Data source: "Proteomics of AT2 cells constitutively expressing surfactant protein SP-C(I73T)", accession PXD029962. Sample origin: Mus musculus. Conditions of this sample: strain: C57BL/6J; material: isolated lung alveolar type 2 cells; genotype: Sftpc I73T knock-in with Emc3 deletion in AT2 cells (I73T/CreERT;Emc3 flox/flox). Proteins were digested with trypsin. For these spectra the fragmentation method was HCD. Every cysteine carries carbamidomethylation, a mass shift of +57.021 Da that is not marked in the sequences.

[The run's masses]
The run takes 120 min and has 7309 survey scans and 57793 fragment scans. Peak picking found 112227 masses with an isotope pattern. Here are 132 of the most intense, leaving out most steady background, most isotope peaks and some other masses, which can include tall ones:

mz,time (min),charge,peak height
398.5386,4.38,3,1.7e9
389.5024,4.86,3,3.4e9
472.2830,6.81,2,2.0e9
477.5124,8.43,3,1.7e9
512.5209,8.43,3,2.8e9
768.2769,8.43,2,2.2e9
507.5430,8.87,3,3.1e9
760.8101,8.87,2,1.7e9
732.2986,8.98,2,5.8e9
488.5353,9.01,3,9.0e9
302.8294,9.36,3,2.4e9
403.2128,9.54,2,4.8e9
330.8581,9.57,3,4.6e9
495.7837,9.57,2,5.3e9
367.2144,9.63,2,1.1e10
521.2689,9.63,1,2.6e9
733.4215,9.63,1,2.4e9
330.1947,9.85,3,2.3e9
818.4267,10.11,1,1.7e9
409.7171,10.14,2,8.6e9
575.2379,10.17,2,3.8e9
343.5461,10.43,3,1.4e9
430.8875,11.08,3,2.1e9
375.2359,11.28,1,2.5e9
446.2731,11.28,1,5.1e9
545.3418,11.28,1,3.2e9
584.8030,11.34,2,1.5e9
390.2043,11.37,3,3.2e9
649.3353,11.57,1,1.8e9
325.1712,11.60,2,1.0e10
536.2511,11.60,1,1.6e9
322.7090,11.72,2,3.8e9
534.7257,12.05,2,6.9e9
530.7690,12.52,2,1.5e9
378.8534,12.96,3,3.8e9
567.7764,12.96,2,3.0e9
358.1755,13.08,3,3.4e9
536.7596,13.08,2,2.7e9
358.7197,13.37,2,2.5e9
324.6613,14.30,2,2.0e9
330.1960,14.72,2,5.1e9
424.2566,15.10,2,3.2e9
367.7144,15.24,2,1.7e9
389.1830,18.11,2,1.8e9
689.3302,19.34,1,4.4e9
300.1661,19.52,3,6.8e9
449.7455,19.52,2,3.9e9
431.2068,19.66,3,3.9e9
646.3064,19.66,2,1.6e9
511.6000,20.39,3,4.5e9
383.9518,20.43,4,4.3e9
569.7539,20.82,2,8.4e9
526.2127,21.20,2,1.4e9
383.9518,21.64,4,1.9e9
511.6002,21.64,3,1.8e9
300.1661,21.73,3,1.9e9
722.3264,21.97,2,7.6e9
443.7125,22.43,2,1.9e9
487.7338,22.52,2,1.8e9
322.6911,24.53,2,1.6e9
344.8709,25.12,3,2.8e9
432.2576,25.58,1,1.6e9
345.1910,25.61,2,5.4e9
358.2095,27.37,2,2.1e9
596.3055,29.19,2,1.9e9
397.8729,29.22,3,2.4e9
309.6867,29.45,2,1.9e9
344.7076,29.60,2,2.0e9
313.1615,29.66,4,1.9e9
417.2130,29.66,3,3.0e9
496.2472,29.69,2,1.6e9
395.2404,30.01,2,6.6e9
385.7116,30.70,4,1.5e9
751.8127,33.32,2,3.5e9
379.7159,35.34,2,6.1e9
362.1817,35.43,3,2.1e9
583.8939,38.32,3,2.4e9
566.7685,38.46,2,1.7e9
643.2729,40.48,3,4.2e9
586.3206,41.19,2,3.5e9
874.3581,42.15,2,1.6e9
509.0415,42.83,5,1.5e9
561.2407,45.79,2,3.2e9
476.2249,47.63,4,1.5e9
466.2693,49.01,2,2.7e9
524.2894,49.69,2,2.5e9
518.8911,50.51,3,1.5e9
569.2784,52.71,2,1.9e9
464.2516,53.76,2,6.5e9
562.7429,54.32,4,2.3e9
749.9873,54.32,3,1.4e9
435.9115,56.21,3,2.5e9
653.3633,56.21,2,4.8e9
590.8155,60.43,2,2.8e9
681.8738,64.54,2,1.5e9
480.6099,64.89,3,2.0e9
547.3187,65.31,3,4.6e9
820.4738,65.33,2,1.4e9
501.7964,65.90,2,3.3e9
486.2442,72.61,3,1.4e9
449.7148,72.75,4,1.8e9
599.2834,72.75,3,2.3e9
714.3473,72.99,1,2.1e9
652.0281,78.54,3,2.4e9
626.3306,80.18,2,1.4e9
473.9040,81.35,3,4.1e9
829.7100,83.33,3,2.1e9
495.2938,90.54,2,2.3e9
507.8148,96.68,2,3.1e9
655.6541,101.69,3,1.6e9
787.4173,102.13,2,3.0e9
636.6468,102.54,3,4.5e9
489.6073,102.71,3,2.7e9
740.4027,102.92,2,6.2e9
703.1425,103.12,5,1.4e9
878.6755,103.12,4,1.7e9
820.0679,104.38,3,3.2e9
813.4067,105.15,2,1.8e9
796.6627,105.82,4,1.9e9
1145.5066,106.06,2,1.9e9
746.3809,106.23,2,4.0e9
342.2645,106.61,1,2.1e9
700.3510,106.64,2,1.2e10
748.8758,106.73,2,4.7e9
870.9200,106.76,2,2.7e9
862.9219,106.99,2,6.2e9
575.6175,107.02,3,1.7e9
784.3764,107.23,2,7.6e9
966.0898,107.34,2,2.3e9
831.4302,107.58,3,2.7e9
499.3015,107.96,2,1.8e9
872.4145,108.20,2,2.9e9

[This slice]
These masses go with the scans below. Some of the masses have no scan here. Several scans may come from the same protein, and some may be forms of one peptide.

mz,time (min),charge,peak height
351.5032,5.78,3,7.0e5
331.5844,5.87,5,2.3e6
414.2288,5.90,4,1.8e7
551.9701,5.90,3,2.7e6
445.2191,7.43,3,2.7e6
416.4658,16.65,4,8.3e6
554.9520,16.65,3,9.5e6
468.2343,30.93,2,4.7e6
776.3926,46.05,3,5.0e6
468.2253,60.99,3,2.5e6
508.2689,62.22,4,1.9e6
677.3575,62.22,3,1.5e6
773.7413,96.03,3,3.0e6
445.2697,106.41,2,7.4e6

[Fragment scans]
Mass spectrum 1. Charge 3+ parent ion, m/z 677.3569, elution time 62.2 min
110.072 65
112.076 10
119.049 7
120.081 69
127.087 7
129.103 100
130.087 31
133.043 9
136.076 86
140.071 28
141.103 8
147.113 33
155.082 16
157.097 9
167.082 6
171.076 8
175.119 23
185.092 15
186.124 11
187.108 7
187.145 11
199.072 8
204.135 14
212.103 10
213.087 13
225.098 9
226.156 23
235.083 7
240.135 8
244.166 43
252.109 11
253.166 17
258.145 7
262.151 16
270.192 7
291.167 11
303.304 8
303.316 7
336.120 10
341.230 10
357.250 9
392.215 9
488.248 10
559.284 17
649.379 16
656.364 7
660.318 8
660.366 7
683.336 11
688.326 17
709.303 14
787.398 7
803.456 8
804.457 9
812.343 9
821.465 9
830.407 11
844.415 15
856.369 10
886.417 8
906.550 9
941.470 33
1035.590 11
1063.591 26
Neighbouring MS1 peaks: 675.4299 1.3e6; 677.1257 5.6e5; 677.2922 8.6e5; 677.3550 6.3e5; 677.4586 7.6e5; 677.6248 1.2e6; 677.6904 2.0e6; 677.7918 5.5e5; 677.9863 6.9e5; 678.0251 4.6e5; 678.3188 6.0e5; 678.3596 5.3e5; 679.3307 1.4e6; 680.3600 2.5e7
Best hit: LRAPPNATLEHFYQTSGK (very strong, 99%)
From: Ceramide synthase 2 (Cers2, Q924Z4)
Marked peaks:
110.072 65 Imm-H
112.076 10 ?
119.049 7 ?
120.081 69 Imm-F
127.087 7 b2-NH3++
129.103 100 y1-H2O
130.087 31 y1-NH3
133.043 9 ?
136.076 86 Imm-Y
140.071 28 ?
141.103 8 ?
147.113 33 y1
155.082 16 ?
157.097 9 ?
167.082 6 ?
171.076 8 ?
175.119 23 ?
185.092 15 ?
186.124 11 y2-H2O
187.108 7 y2-NH3
187.145 11 ?
199.072 8 ?
204.135 14 y2
212.103 10 int(PN)
213.087 13 ?
225.098 9 ?
226.156 23 ?
235.083 7 ?
240.135 8 ?
244.166 43 ?
252.109 11 ?
253.166 17 b2-NH3
258.145 7 ?
262.151 16 ?
270.192 7 b2
291.167 11 y3
303.304 8 ?
303.316 7 ?
336.120 10 ?
341.230 10 b3
357.250 9 ?
392.215 9 y4
488.248 10 ?
559.284 17 ?
649.379 16 b6
656.364 7 ?
660.318 8 ?
660.366 7 ?
683.336 11 y6
688.326 17 ?
709.303 14 ?
787.398 7 ?
803.456 8 b8-H2O
804.457 9 ?
812.343 9 ?
821.465 9 b8
830.407 11 y7
844.415 15 ?
856.369 10 ?
886.417 8 ?
906.550 9 ?
941.470 33 ?
1035.590 11 a10
1063.591 26 b10

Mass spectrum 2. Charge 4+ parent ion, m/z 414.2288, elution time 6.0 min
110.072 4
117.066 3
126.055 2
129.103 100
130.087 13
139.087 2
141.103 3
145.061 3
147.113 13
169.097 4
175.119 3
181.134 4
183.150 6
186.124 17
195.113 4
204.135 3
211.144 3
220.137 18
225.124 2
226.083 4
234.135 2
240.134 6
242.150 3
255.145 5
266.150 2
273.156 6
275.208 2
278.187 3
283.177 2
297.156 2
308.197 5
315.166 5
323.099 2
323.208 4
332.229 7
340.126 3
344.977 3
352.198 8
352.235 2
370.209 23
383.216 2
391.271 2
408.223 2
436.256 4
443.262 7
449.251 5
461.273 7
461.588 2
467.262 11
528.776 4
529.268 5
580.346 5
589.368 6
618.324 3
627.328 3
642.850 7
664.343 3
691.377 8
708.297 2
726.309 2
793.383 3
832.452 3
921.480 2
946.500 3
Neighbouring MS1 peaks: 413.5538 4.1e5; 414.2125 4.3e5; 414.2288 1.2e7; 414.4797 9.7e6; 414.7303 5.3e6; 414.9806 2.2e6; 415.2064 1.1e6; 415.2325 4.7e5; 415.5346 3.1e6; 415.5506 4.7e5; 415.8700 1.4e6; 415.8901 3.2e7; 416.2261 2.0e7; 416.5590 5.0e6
Best hit: SGKPPLQNNEKEGKK (very strong, 99%)
From: ATP-binding cassette sub-family D member 3 (Abcd3, P55096)
Marked peaks:
110.072 4 ?
117.066 3 a2
126.055 2 ?
129.103 100 y1-H2O
130.087 13 y1-NH3
139.087 2 ?
141.103 3 ?
145.061 3 b2
147.113 13 y1
169.097 4 ?
175.119 3 ?
181.134 4 ?
183.150 6 ?
186.124 17 ?
195.113 4 ?
204.135 3 ?
211.144 3 ?
220.137 18 ?
225.124 2 ?
226.083 4 ?
234.135 2 b5++
240.134 6 ?
242.150 3 ?
255.145 5 b3-H2O
266.150 2 ?
273.156 6 b3
275.208 2 y2
278.187 3 ?
283.177 2 int(GKP)
297.156 2 int(KEG-H2O)
308.197 5 int(PPL)
315.166 5 int(KEG)
323.099 2 ?
323.208 4 int(KPP)
332.229 7 y3
340.126 3 ?
344.977 3 ?
352.198 8 b4-H2O
352.235 2 ?
370.209 23 b4
383.216 2 ?
391.271 2 ?
408.223 2 ?
436.256 4 int(PPLQ)
443.262 7 y4-H2O
449.251 5 b5-H2O
461.273 7 y4
461.588 2 ?
467.262 11 b5
528.776 4 y9-H2O++
529.268 5 y9-NH3++
580.346 5 b6
589.368 6 y5
618.324 3 ?
627.328 3 ?
642.850 7 y11++
664.343 3 int(PPLQNN)
691.377 8 y12++
708.297 2 ?
726.309 2 ?
793.383 3 ?
832.452 3 y7
921.480 2 ?
946.500 3 y8

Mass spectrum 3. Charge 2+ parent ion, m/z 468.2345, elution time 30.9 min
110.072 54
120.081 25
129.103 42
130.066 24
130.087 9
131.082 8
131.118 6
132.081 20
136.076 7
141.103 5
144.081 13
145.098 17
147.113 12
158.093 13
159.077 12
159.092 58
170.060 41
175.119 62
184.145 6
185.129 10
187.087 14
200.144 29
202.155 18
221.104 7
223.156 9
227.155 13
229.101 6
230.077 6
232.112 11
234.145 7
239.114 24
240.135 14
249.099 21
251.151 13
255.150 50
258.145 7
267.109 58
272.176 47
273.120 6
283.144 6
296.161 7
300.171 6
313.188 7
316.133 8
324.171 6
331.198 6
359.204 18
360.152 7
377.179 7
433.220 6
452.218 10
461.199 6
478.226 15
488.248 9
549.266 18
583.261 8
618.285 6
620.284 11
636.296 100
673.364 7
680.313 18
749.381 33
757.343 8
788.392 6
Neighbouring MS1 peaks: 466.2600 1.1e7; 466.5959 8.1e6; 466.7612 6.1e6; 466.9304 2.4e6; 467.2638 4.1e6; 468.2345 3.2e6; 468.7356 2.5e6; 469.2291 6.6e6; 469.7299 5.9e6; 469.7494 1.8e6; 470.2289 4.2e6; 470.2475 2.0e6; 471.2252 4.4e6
Best hit: WLSATSDR (very strong, 99%)
From: Isoform 2 of Band 4.1-like protein 5 (Epb41l5, Q8BGS1-2)
Marked peaks:
110.072 54 ?
120.081 25 ?
129.103 42 ?
130.066 24 ?
130.087 9 ?
131.082 8 ?
131.118 6 ?
132.081 20 ?
136.076 7 ?
141.103 5 ?
144.081 13 ?
145.098 17 ?
147.113 12 ?
158.093 13 y1-NH3
159.077 12 ?
159.092 58 Imm-W
170.060 41 ?
175.119 62 y1
184.145 6 ?
185.129 10 ?
187.087 14 ?
200.144 29 ?
202.155 18 ?
221.104 7 ?
223.156 9 ?
227.155 13 ?
229.101 6 ?
230.077 6 ?
232.112 11 ?
234.145 7 ?
239.114 24 ?
240.135 14 ?
249.099 21 ?
251.151 13 ?
255.150 50 ?
258.145 7 ?
267.109 58 ?
272.176 47 a2
273.120 6 y2-NH3
283.144 6 ?
296.161 7 ?
300.171 6 b2
313.188 7 ?
316.133 8 ?
324.171 6 ?
331.198 6 ?
359.204 18 ?
360.152 7 y3-NH3
377.179 7 y3
433.220 6 ?
452.218 10 ?
461.199 6 y4-NH3
478.226 15 y4
488.248 9 ?
549.266 18 y5
583.261 8 ?
618.285 6 y6-H2O
620.284 11 ?
636.296 100 y6
673.364 7 ?
680.313 18 ?
749.381 33 y7
757.343 8 ?
788.392 6 ?

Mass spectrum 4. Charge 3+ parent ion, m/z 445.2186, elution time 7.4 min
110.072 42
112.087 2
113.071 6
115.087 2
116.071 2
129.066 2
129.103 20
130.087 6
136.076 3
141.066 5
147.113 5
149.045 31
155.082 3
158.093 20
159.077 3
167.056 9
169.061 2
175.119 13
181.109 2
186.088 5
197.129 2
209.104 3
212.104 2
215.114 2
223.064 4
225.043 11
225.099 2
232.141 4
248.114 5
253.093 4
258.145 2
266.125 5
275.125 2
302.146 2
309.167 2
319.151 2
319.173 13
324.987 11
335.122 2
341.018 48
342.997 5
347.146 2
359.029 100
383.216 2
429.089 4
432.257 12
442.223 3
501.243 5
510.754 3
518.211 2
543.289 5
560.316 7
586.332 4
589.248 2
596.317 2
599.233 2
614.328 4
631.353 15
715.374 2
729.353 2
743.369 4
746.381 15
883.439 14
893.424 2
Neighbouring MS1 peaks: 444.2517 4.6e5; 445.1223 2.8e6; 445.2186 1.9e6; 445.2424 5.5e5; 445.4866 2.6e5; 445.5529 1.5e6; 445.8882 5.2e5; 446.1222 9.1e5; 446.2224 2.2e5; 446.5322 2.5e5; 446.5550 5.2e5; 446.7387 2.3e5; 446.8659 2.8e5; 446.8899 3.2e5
Best hit: NAGAHHDAQLSGR (very strong, 99%)
From: Isoform 2 of Band 4.1-like protein 5 (Epb41l5, Q8BGS1-2)
Marked peaks:
110.072 42 Imm-H
112.087 2 Imm-R-NH3
113.071 6 ?
115.087 2 ?
116.071 2 ?
129.066 2 ?
129.103 20 ?
130.087 6 ?
136.076 3 ?
141.066 5 ?
147.113 5 ?
149.045 31 ?
155.082 3 ?
158.093 20 a2
159.077 3 ?
167.056 9 ?
169.061 2 b2-NH3
175.119 13 y1
181.109 2 ?
186.088 5 b2
197.129 2 ?
209.104 3 ?
212.104 2 ?
215.114 2 a3
223.064 4 ?
225.043 11 ?
225.099 2 b3-H2O
232.141 4 y2
248.114 5 ?
253.093 4 ?
258.145 2 int(LSG)
266.125 5 int(GAH)
275.125 2 ?
302.146 2 y3-NH3
309.167 2 ?
319.151 2 ?
319.173 13 y3
324.987 11 ?
335.122 2 ?
341.018 48 ?
342.997 5 ?
347.146 2 ?
359.029 100 ?
383.216 2 ?
429.089 4 ?
432.257 12 y4
442.223 3 y8++
501.243 5 ?
510.754 3 y9++
518.211 2 ?
543.289 5 y5-NH3
560.316 7 y5
586.332 4 ?
589.248 2 ?
596.317 2 ?
599.233 2 ?
614.328 4 y6-NH3
631.353 15 y6
715.374 2 ?
729.353 2 y7-NH3
743.369 4 ?
746.381 15 y7
883.439 14 y8
893.424 2 ?

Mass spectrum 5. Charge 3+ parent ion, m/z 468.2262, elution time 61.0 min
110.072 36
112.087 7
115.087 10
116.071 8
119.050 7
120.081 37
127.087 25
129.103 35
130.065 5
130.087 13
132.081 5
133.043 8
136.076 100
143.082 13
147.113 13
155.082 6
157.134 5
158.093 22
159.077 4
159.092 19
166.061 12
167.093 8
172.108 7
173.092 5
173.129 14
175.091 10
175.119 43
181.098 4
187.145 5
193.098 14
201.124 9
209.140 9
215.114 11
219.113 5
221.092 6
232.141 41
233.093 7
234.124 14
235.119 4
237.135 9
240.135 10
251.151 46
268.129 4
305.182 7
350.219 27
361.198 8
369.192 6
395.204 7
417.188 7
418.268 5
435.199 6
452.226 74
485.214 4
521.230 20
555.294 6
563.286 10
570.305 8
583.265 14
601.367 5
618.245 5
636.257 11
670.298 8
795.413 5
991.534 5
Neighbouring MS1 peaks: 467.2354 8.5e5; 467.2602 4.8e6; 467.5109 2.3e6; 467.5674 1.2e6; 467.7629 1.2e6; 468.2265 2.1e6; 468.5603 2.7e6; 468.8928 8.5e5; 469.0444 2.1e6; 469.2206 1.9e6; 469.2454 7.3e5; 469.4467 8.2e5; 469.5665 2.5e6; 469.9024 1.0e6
Best hit: IHVYGYSMGYGR (very strong, 99%)
From: 14 kDa phosphohistidine phosphatase (Phpt1, Q9DAK9)
Marked peaks:
110.072 36 Imm-H
112.087 7 Imm-R-NH3
115.087 10 ?
116.071 8 ?
119.050 7 ?
120.081 37 ?
127.087 25 ?
129.103 35 ?
130.065 5 ?
130.087 13 ?
132.081 5 ?
133.043 8 ?
136.076 100 Imm-Y
143.082 13 ?
147.113 13 ?
155.082 6 ?
157.134 5 ?
158.093 22 y1-NH3
159.077 4 ?
159.092 19 ?
166.061 12 ?
167.093 8 ?
172.108 7 ?
173.092 5 ?
173.129 14 ?
175.091 10 ?
175.119 43 y1
181.098 4 ?
187.145 5 ?
193.098 14 int(YG-CO)
201.124 9 ?
209.140 9 int(HV-CO)
215.114 11 y2-NH3
219.113 5 ?
221.092 6 int(YG)
232.141 41 y2
233.093 7 ?
234.124 14 ?
235.119 4 ?
237.135 9 int(HV)
240.135 10 ?
251.151 46 b2
268.129 4 ?
305.182 7 ?
350.219 27 b3
361.198 8 ?
369.192 6 ?
395.204 7 y3
417.188 7 y7++
418.268 5 ?
435.199 6 y4-NH3
452.226 74 y4
485.214 4 ?
521.230 20 ?
555.294 6 ?
563.286 10 ?
570.305 8 b5
583.265 14 y5
601.367 5 ?
618.245 5 ?
636.257 11 ?
670.298 8 y6
795.413 5 ?
991.534 5 ?

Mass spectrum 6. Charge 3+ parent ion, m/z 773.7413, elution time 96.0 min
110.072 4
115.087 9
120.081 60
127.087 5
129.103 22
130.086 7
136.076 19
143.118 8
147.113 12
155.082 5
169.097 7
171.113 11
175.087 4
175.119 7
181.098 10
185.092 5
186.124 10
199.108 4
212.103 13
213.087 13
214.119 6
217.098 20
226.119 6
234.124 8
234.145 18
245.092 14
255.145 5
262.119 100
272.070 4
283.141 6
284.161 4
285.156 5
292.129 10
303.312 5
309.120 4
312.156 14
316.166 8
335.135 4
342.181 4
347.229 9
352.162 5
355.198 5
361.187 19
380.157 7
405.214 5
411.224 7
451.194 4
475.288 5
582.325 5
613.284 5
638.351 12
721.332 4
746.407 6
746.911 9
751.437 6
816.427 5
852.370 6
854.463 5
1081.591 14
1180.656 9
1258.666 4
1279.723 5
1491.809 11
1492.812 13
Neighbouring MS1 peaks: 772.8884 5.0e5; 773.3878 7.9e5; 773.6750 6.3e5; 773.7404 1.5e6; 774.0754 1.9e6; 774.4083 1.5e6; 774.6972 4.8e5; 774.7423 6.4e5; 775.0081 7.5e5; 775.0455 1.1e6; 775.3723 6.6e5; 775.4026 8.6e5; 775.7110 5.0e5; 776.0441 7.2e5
Best hit: FNVANGGPAPDVVSDKIYQISK (very strong, 99%)
From: Phosphoglucomutase-like protein 5 (Pgm5, Q8BZF8)
Marked peaks:
110.072 4 ?
115.087 9 ?
120.081 60 Imm-F
127.087 5 int(GP-CO)
129.103 22 y1-H2O
130.086 7 y1-NH3
136.076 19 Imm-Y
143.118 8 int(VA-CO)
147.113 12 y1
155.082 5 int(GP)
169.097 7 int(PA)
171.113 11 int(VA)
175.087 4 ?
175.119 7 ?
181.098 10 ?
185.092 5 int(PD-CO)
186.124 10 int(NV-CO)
199.108 4 ?
212.103 13 int(GGP)
213.087 13 int(PD)
214.119 6 int(NV)
217.098 20 ?
226.119 6 int(GPA)
234.124 8 a2
234.145 18 y2
245.092 14 b2-NH3
255.145 5 ?
262.119 100 b2
272.070 4 ?
283.141 6 int(GGPA)
284.161 4 ?
285.156 5 int(NVA)
292.129 10 int(YQ)
303.312 5 ?
309.120 4 ?
312.156 14 int(PDV)
316.166 8 ?
335.135 4 ?
342.181 4 ?
347.229 9 y3
352.162 5 ?
355.198 5 ?
361.187 19 b3
380.157 7 ?
405.214 5 int(IYQ)
411.224 7 int(PDVV)
451.194 4 ?
475.288 5 y4
582.325 5 y10-NH3++
613.284 5 int(PDVVSD)
638.351 12 y5
721.332 4 ?
746.407 6 y13++
746.911 9 y13++ M+1
751.437 6 y6
816.427 5 ?
852.370 6 ?
854.463 5 ?
1081.591 14 y9
1180.656 9 y10
1258.666 4 ?
1279.723 5 y11
1491.809 11 y13
1492.812 13 y13 M+1

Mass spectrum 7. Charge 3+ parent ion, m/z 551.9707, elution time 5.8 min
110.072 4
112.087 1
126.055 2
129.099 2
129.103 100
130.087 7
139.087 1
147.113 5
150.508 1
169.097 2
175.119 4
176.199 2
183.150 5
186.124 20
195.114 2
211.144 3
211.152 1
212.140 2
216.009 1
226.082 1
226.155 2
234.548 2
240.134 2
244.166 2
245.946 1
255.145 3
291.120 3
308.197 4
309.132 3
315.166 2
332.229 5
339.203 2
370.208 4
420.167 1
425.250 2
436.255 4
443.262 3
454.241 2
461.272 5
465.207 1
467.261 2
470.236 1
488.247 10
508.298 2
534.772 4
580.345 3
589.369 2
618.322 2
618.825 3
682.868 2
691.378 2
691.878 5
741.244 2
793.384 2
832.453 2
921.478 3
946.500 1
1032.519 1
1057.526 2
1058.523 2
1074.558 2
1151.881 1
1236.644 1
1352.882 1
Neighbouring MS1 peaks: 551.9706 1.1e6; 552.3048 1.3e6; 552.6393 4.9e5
Same neutral mass as scan 2, at another charge and at about the same time. Shared peaks include scan 2's b6, y1, y3, y4, y5, y7, y8 and y12++.
Best hit: SGKPPLQNNEKEGKK (very strong, 99%)
From: ATP-binding cassette sub-family D member 3 (Abcd3, P55096)
Marked peaks:
110.072 4 ?
112.087 1 ?
126.055 2 ?
129.099 2 ?
129.103 100 y1-H2O
130.087 7 y1-NH3
139.087 1 ?
147.113 5 y1
150.508 1 ?
169.097 2 ?
175.119 4 ?
176.199 2 ?
183.150 5 ?
186.124 20 ?
195.114 2 ?
211.144 3 ?
211.152 1 ?
212.140 2 ?
216.009 1 ?
226.082 1 ?
226.155 2 ?
234.548 2 ?
240.134 2 ?
244.166 2 ?
245.946 1 ?
255.145 3 b3-H2O
291.120 3 ?
308.197 4 ?
309.132 3 ?
315.166 2 ?
332.229 5 y3
339.203 2 ?
370.208 4 b4
420.167 1 ?
425.250 2 ?
436.255 4 ?
443.262 3 y4-H2O
454.241 2 ?
461.272 5 y4
465.207 1 ?
467.261 2 b5
470.236 1 ?
488.247 10 ?
508.298 2 ?
534.772 4 ?
580.345 3 b6
589.369 2 y5
618.322 2 ?
618.825 3 ?
682.868 2 y12-NH3++
691.378 2 y12++
691.878 5 ?
741.244 2 ?
793.384 2 ?
832.453 2 y7
921.478 3 ?
946.500 1 y8
1032.519 1 ?
1057.526 2 y9-NH3
1058.523 2 y9-NH3 M+1
1074.558 2 y9
1151.881 1 ?
1236.644 1 ?
1352.882 1 ?

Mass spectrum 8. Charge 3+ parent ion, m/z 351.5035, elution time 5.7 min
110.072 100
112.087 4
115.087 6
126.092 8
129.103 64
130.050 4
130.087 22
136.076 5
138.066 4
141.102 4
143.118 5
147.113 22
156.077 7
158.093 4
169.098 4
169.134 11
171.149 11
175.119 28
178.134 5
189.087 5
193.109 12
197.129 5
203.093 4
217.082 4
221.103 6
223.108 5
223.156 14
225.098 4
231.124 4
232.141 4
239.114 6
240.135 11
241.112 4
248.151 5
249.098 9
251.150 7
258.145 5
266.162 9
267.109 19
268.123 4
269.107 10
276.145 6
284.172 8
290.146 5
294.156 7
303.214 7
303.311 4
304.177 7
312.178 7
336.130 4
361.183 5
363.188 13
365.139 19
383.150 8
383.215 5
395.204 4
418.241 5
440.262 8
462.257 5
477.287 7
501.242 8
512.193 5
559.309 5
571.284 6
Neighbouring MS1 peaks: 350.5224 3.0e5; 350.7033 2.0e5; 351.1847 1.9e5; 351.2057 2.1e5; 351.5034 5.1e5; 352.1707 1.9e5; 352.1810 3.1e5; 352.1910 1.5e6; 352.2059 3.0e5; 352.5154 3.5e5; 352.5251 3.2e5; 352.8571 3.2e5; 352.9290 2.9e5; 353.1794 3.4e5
Best hit: HMNETGVHK (very strong, 99%)
From: B-TFIID TATA-box binding protein associated factor 1 (Btaf1, E9QAE3)
Marked peaks:
110.072 100 Imm-H
112.087 4 ?
115.087 6 ?
126.092 8 ?
129.103 64 y1-H2O
130.050 4 ?
130.087 22 y1-NH3
136.076 5 ?
138.066 4 ?
141.102 4 ?
143.118 5 ?
147.113 22 y1
156.077 7 ?
158.093 4 ?
169.098 4 ?
169.134 11 ?
171.149 11 ?
175.119 28 ?
178.134 5 ?
189.087 5 ?
193.109 12 ?
197.129 5 ?
203.093 4 ?
217.082 4 ?
221.103 6 ?
223.108 5 ?
223.156 14 ?
225.098 4 ?
231.124 4 ?
232.141 4 ?
239.114 6 ?
240.135 11 int(TGV-H2O)
241.112 4 a2
248.151 5 ?
249.098 9 ?
251.150 7 ?
258.145 5 int(TGV)
266.162 9 y2-H2O
267.109 19 ?
268.123 4 ?
269.107 10 b2
276.145 6 ?
284.172 8 y2
290.146 5 ?
294.156 7 int(GVH)
303.214 7 ?
303.311 4 ?
304.177 7 ?
312.178 7 ?
336.130 4 ?
361.183 5 ?
363.188 13 ?
365.139 19 b3-H2O
383.150 8 b3
383.215 5 ?
395.204 4 int(TGVH)
418.241 5 ?
440.262 8 y4
462.257 5 ?
477.287 7 ?
501.242 8 ?
512.193 5 b4
559.309 5 ?
571.284 6 ?

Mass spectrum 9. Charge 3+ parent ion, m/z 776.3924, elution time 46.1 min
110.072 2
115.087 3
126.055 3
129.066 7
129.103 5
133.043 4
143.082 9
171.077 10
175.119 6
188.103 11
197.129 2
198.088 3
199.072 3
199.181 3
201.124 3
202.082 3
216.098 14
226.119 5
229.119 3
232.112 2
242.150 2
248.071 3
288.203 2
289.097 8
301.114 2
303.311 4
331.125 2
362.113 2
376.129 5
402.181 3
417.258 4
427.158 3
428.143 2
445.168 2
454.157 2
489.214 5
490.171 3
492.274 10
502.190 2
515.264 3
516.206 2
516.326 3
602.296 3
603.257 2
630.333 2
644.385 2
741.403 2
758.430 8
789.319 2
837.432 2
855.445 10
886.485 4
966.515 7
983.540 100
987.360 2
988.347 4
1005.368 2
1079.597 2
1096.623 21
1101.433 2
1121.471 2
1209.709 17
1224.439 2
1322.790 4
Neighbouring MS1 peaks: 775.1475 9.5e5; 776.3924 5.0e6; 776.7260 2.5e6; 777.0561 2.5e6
Best hit: NTNDANSCQIIIPQNQVNRK (very strong, 99%)
From: Rab GDP dissociation inhibitor beta (Gdi2, Q61598) (or a close relative)
Marked peaks:
110.072 2 ?
115.087 3 ?
126.055 3 ?
129.066 7 ?
129.103 5 y1-H2O
133.043 4 Imm-C(cam)
143.082 9 ?
171.077 10 ?
175.119 6 ?
188.103 11 a2
197.129 2 ?
198.088 3 b2-H2O
199.072 3 b2-NH3
199.181 3 ?
201.124 3 ?
202.082 3 int(NS)
216.098 14 b2
226.119 5 int(PQ)
229.119 3 ?
232.112 2 ?
242.150 2 int(QI)
248.071 3 int(SC)
288.203 2 ?
289.097 8 int(CQ)
301.114 2 int(NDA)
303.311 4 ?
331.125 2 int(TND)
362.113 2 int(NSC)
376.129 5 int(SCQ)
402.181 3 int(CQI)
417.258 4 y3
427.158 3 b4-H2O
428.143 2 b4-NH3
445.168 2 b4
454.157 2 ?
489.214 5 int(SCQI)
490.171 3 int(NSCQ)
492.274 10 y8++
502.190 2 ?
515.264 3 int(CQII)
516.206 2 b5
516.326 3 y4
602.296 3 ?
603.257 2 ?
630.333 2 ?
644.385 2 y5
741.403 2 y6-NH3
758.430 8 y6
789.319 2 ?
837.432 2 ?
855.445 10 ?
886.485 4 y7
966.515 7 y8-NH3
983.540 100 y8
987.360 2 b9-H2O
988.347 4 b9-NH3
1005.368 2 b9
1079.597 2 y9-NH3
1096.623 21 y9
1101.433 2 b10-NH3
1121.471 2 ?
1209.709 17 y10
1224.439 2 ?
1322.790 4 y11

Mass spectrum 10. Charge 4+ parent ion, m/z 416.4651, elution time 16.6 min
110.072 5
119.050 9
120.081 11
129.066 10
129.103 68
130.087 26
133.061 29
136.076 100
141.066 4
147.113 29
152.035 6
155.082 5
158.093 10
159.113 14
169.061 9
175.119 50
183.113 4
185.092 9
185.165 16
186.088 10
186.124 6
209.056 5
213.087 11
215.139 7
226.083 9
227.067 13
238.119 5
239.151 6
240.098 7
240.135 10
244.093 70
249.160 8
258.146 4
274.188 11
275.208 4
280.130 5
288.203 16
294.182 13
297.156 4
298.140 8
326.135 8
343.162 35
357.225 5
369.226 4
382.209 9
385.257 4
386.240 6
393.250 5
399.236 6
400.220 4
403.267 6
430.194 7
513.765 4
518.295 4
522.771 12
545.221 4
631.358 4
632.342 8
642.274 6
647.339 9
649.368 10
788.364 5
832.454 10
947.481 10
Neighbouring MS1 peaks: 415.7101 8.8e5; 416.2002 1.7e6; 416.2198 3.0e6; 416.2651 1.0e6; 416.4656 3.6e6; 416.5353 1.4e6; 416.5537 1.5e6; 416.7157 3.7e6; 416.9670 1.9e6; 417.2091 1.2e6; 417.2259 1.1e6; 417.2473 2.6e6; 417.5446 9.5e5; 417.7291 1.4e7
Best hit: DQVIYPDGKEDQKK (very strong, 99%)
From: ATP-binding cassette sub-family D member 3 (Abcd3, P55096)
Marked peaks:
110.072 5 ?
119.050 9 ?
120.081 11 ?
129.066 10 ?
129.103 68 y1-H2O
130.087 26 y1-NH3
133.061 29 ?
136.076 100 Imm-Y
141.066 4 ?
147.113 29 y1
152.035 6 ?
155.082 5 ?
158.093 10 ?
159.113 14 ?
169.061 9 ?
175.119 50 ?
183.113 4 ?
185.092 9 int(PD-CO)
185.165 16 ?
186.088 10 ?
186.124 6 int(GK)
209.056 5 ?
213.087 11 int(PD)
215.139 7 ?
226.083 9 b2-H2O
227.067 13 b2-NH3
238.119 5 ?
239.151 6 ?
240.098 7 ?
240.135 10 int(KE-H2O)
244.093 70 b2
249.160 8 ?
258.146 4 int(KE)
274.188 11 ?
275.208 4 y2
280.130 5 ?
288.203 16 ?
294.182 13 ?
297.156 4 ?
298.140 8 ?
326.135 8 b3-NH3
343.162 35 b3
357.225 5 ?
369.226 4 ?
382.209 9 ?
385.257 4 y3-H2O
386.240 6 y3-NH3
393.250 5 ?
399.236 6 ?
400.220 4 ?
403.267 6 y3
430.194 7 int(DGKE)
513.765 4 y9-H2O++
518.295 4 y4
522.771 12 y9++
545.221 4 ?
631.358 4 ?
632.342 8 ?
642.274 6 int(PDGKED)
647.339 9 y5
649.368 10 ?
788.364 5 ?
832.454 10 y7
947.481 10 y8

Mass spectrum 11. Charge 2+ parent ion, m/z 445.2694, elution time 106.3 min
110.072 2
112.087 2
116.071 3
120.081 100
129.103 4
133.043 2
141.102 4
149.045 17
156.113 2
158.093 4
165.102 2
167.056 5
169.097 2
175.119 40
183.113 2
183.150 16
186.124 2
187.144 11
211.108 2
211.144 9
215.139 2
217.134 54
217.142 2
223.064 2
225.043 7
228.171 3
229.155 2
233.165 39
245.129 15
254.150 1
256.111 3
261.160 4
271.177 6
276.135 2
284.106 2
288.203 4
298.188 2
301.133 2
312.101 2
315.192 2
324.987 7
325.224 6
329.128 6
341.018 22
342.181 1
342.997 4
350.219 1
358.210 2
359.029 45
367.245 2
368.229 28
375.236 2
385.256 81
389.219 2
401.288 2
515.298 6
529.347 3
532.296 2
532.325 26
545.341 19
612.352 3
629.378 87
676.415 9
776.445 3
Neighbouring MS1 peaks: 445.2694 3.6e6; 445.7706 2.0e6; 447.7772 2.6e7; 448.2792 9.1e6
Best hit: IFPFPIR (very strong, 99%)
From: C-X-C motif chemokine 15 (Cxcl15, Q9WVL7)
Marked peaks:
110.072 2 ?
112.087 2 Imm-R-NH3
116.071 3 ?
120.081 100 Imm-F
129.103 4 ?
133.043 2 ?
141.102 4 ?
149.045 17 ?
156.113 2 ?
158.093 4 y1-NH3
165.102 2 ?
167.056 5 ?
169.097 2 ?
175.119 40 y1
183.113 2 ?
183.150 16 int(PI-CO)
186.124 2 ?
187.144 11 ?
211.108 2 ?
211.144 9 int(PI)
215.139 2 ?
217.134 54 int(FP-CO)
217.142 2 ?
223.064 2 ?
225.043 7 ?
228.171 3 ?
229.155 2 ?
233.165 39 a2
245.129 15 int(FP)
254.150 1 ?
256.111 3 ?
261.160 4 b2
271.177 6 y2-NH3
276.135 2 ?
284.106 2 ?
288.203 4 y2
298.188 2 ?
301.133 2 ?
312.101 2 ?
315.192 2 y5++
324.987 7 ?
325.224 6 ?
329.128 6 ?
341.018 22 ?
342.181 1 int(PFP)
342.997 4 ?
350.219 1 ?
358.210 2 b3
359.029 45 ?
367.245 2 y3-H2O
368.229 28 y3-NH3
375.236 2 ?
385.256 81 y3
389.219 2 ?
401.288 2 ?
515.298 6 y4-NH3
529.347 3 ?
532.296 2 ?
532.325 26 y4
545.341 19 ?
612.352 3 y5-NH3
629.378 87 y5
676.415 9 ?
776.445 3 y6

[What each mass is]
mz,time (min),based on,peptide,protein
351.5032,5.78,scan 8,HMNETGVHK,Btaf1
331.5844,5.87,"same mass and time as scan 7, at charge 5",SGKPPLQNNEKEGKK,Abcd3
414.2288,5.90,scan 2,SGKPPLQNNEKEGKK,Abcd3
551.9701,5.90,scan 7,SGKPPLQNNEKEGKK,Abcd3
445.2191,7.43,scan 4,NAGAHHDAQLSGR,Epb41l5
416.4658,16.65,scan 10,DQVIYPDGKEDQKK,Abcd3
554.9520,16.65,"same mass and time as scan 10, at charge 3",DQVIYPDGKEDQKK,Abcd3
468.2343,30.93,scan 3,WLSATSDR,Epb41l5
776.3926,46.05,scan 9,NTNDANSCQIIIPQNQVNRK,Gdi2 (or a close relative)
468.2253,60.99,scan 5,IHVYGYSMGYGR,Phpt1
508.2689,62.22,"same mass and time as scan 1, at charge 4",LRAPPNATLEHFYQTSGK,Cers2
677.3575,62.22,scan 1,LRAPPNATLEHFYQTSGK,Cers2
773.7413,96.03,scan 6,FNVANGGPAPDVVSDKIYQISK,Pgm5
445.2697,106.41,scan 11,IFPFPIR,Cxcl15

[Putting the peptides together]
- Scans 2, 7 and 10: 2 peptides of ATP-binding cassette sub-family D member 3 (Abcd3, P55096). These scans cover residues 40-54 and 521-534 of its 659 residues.
- Scans 3 and 4: 2 peptides of Isoform 2 of Band 4.1-like protein 5 (Epb41l5, Q8BGS1-2). These scans cover residues 445-452 and 486-498 of its 504 residues.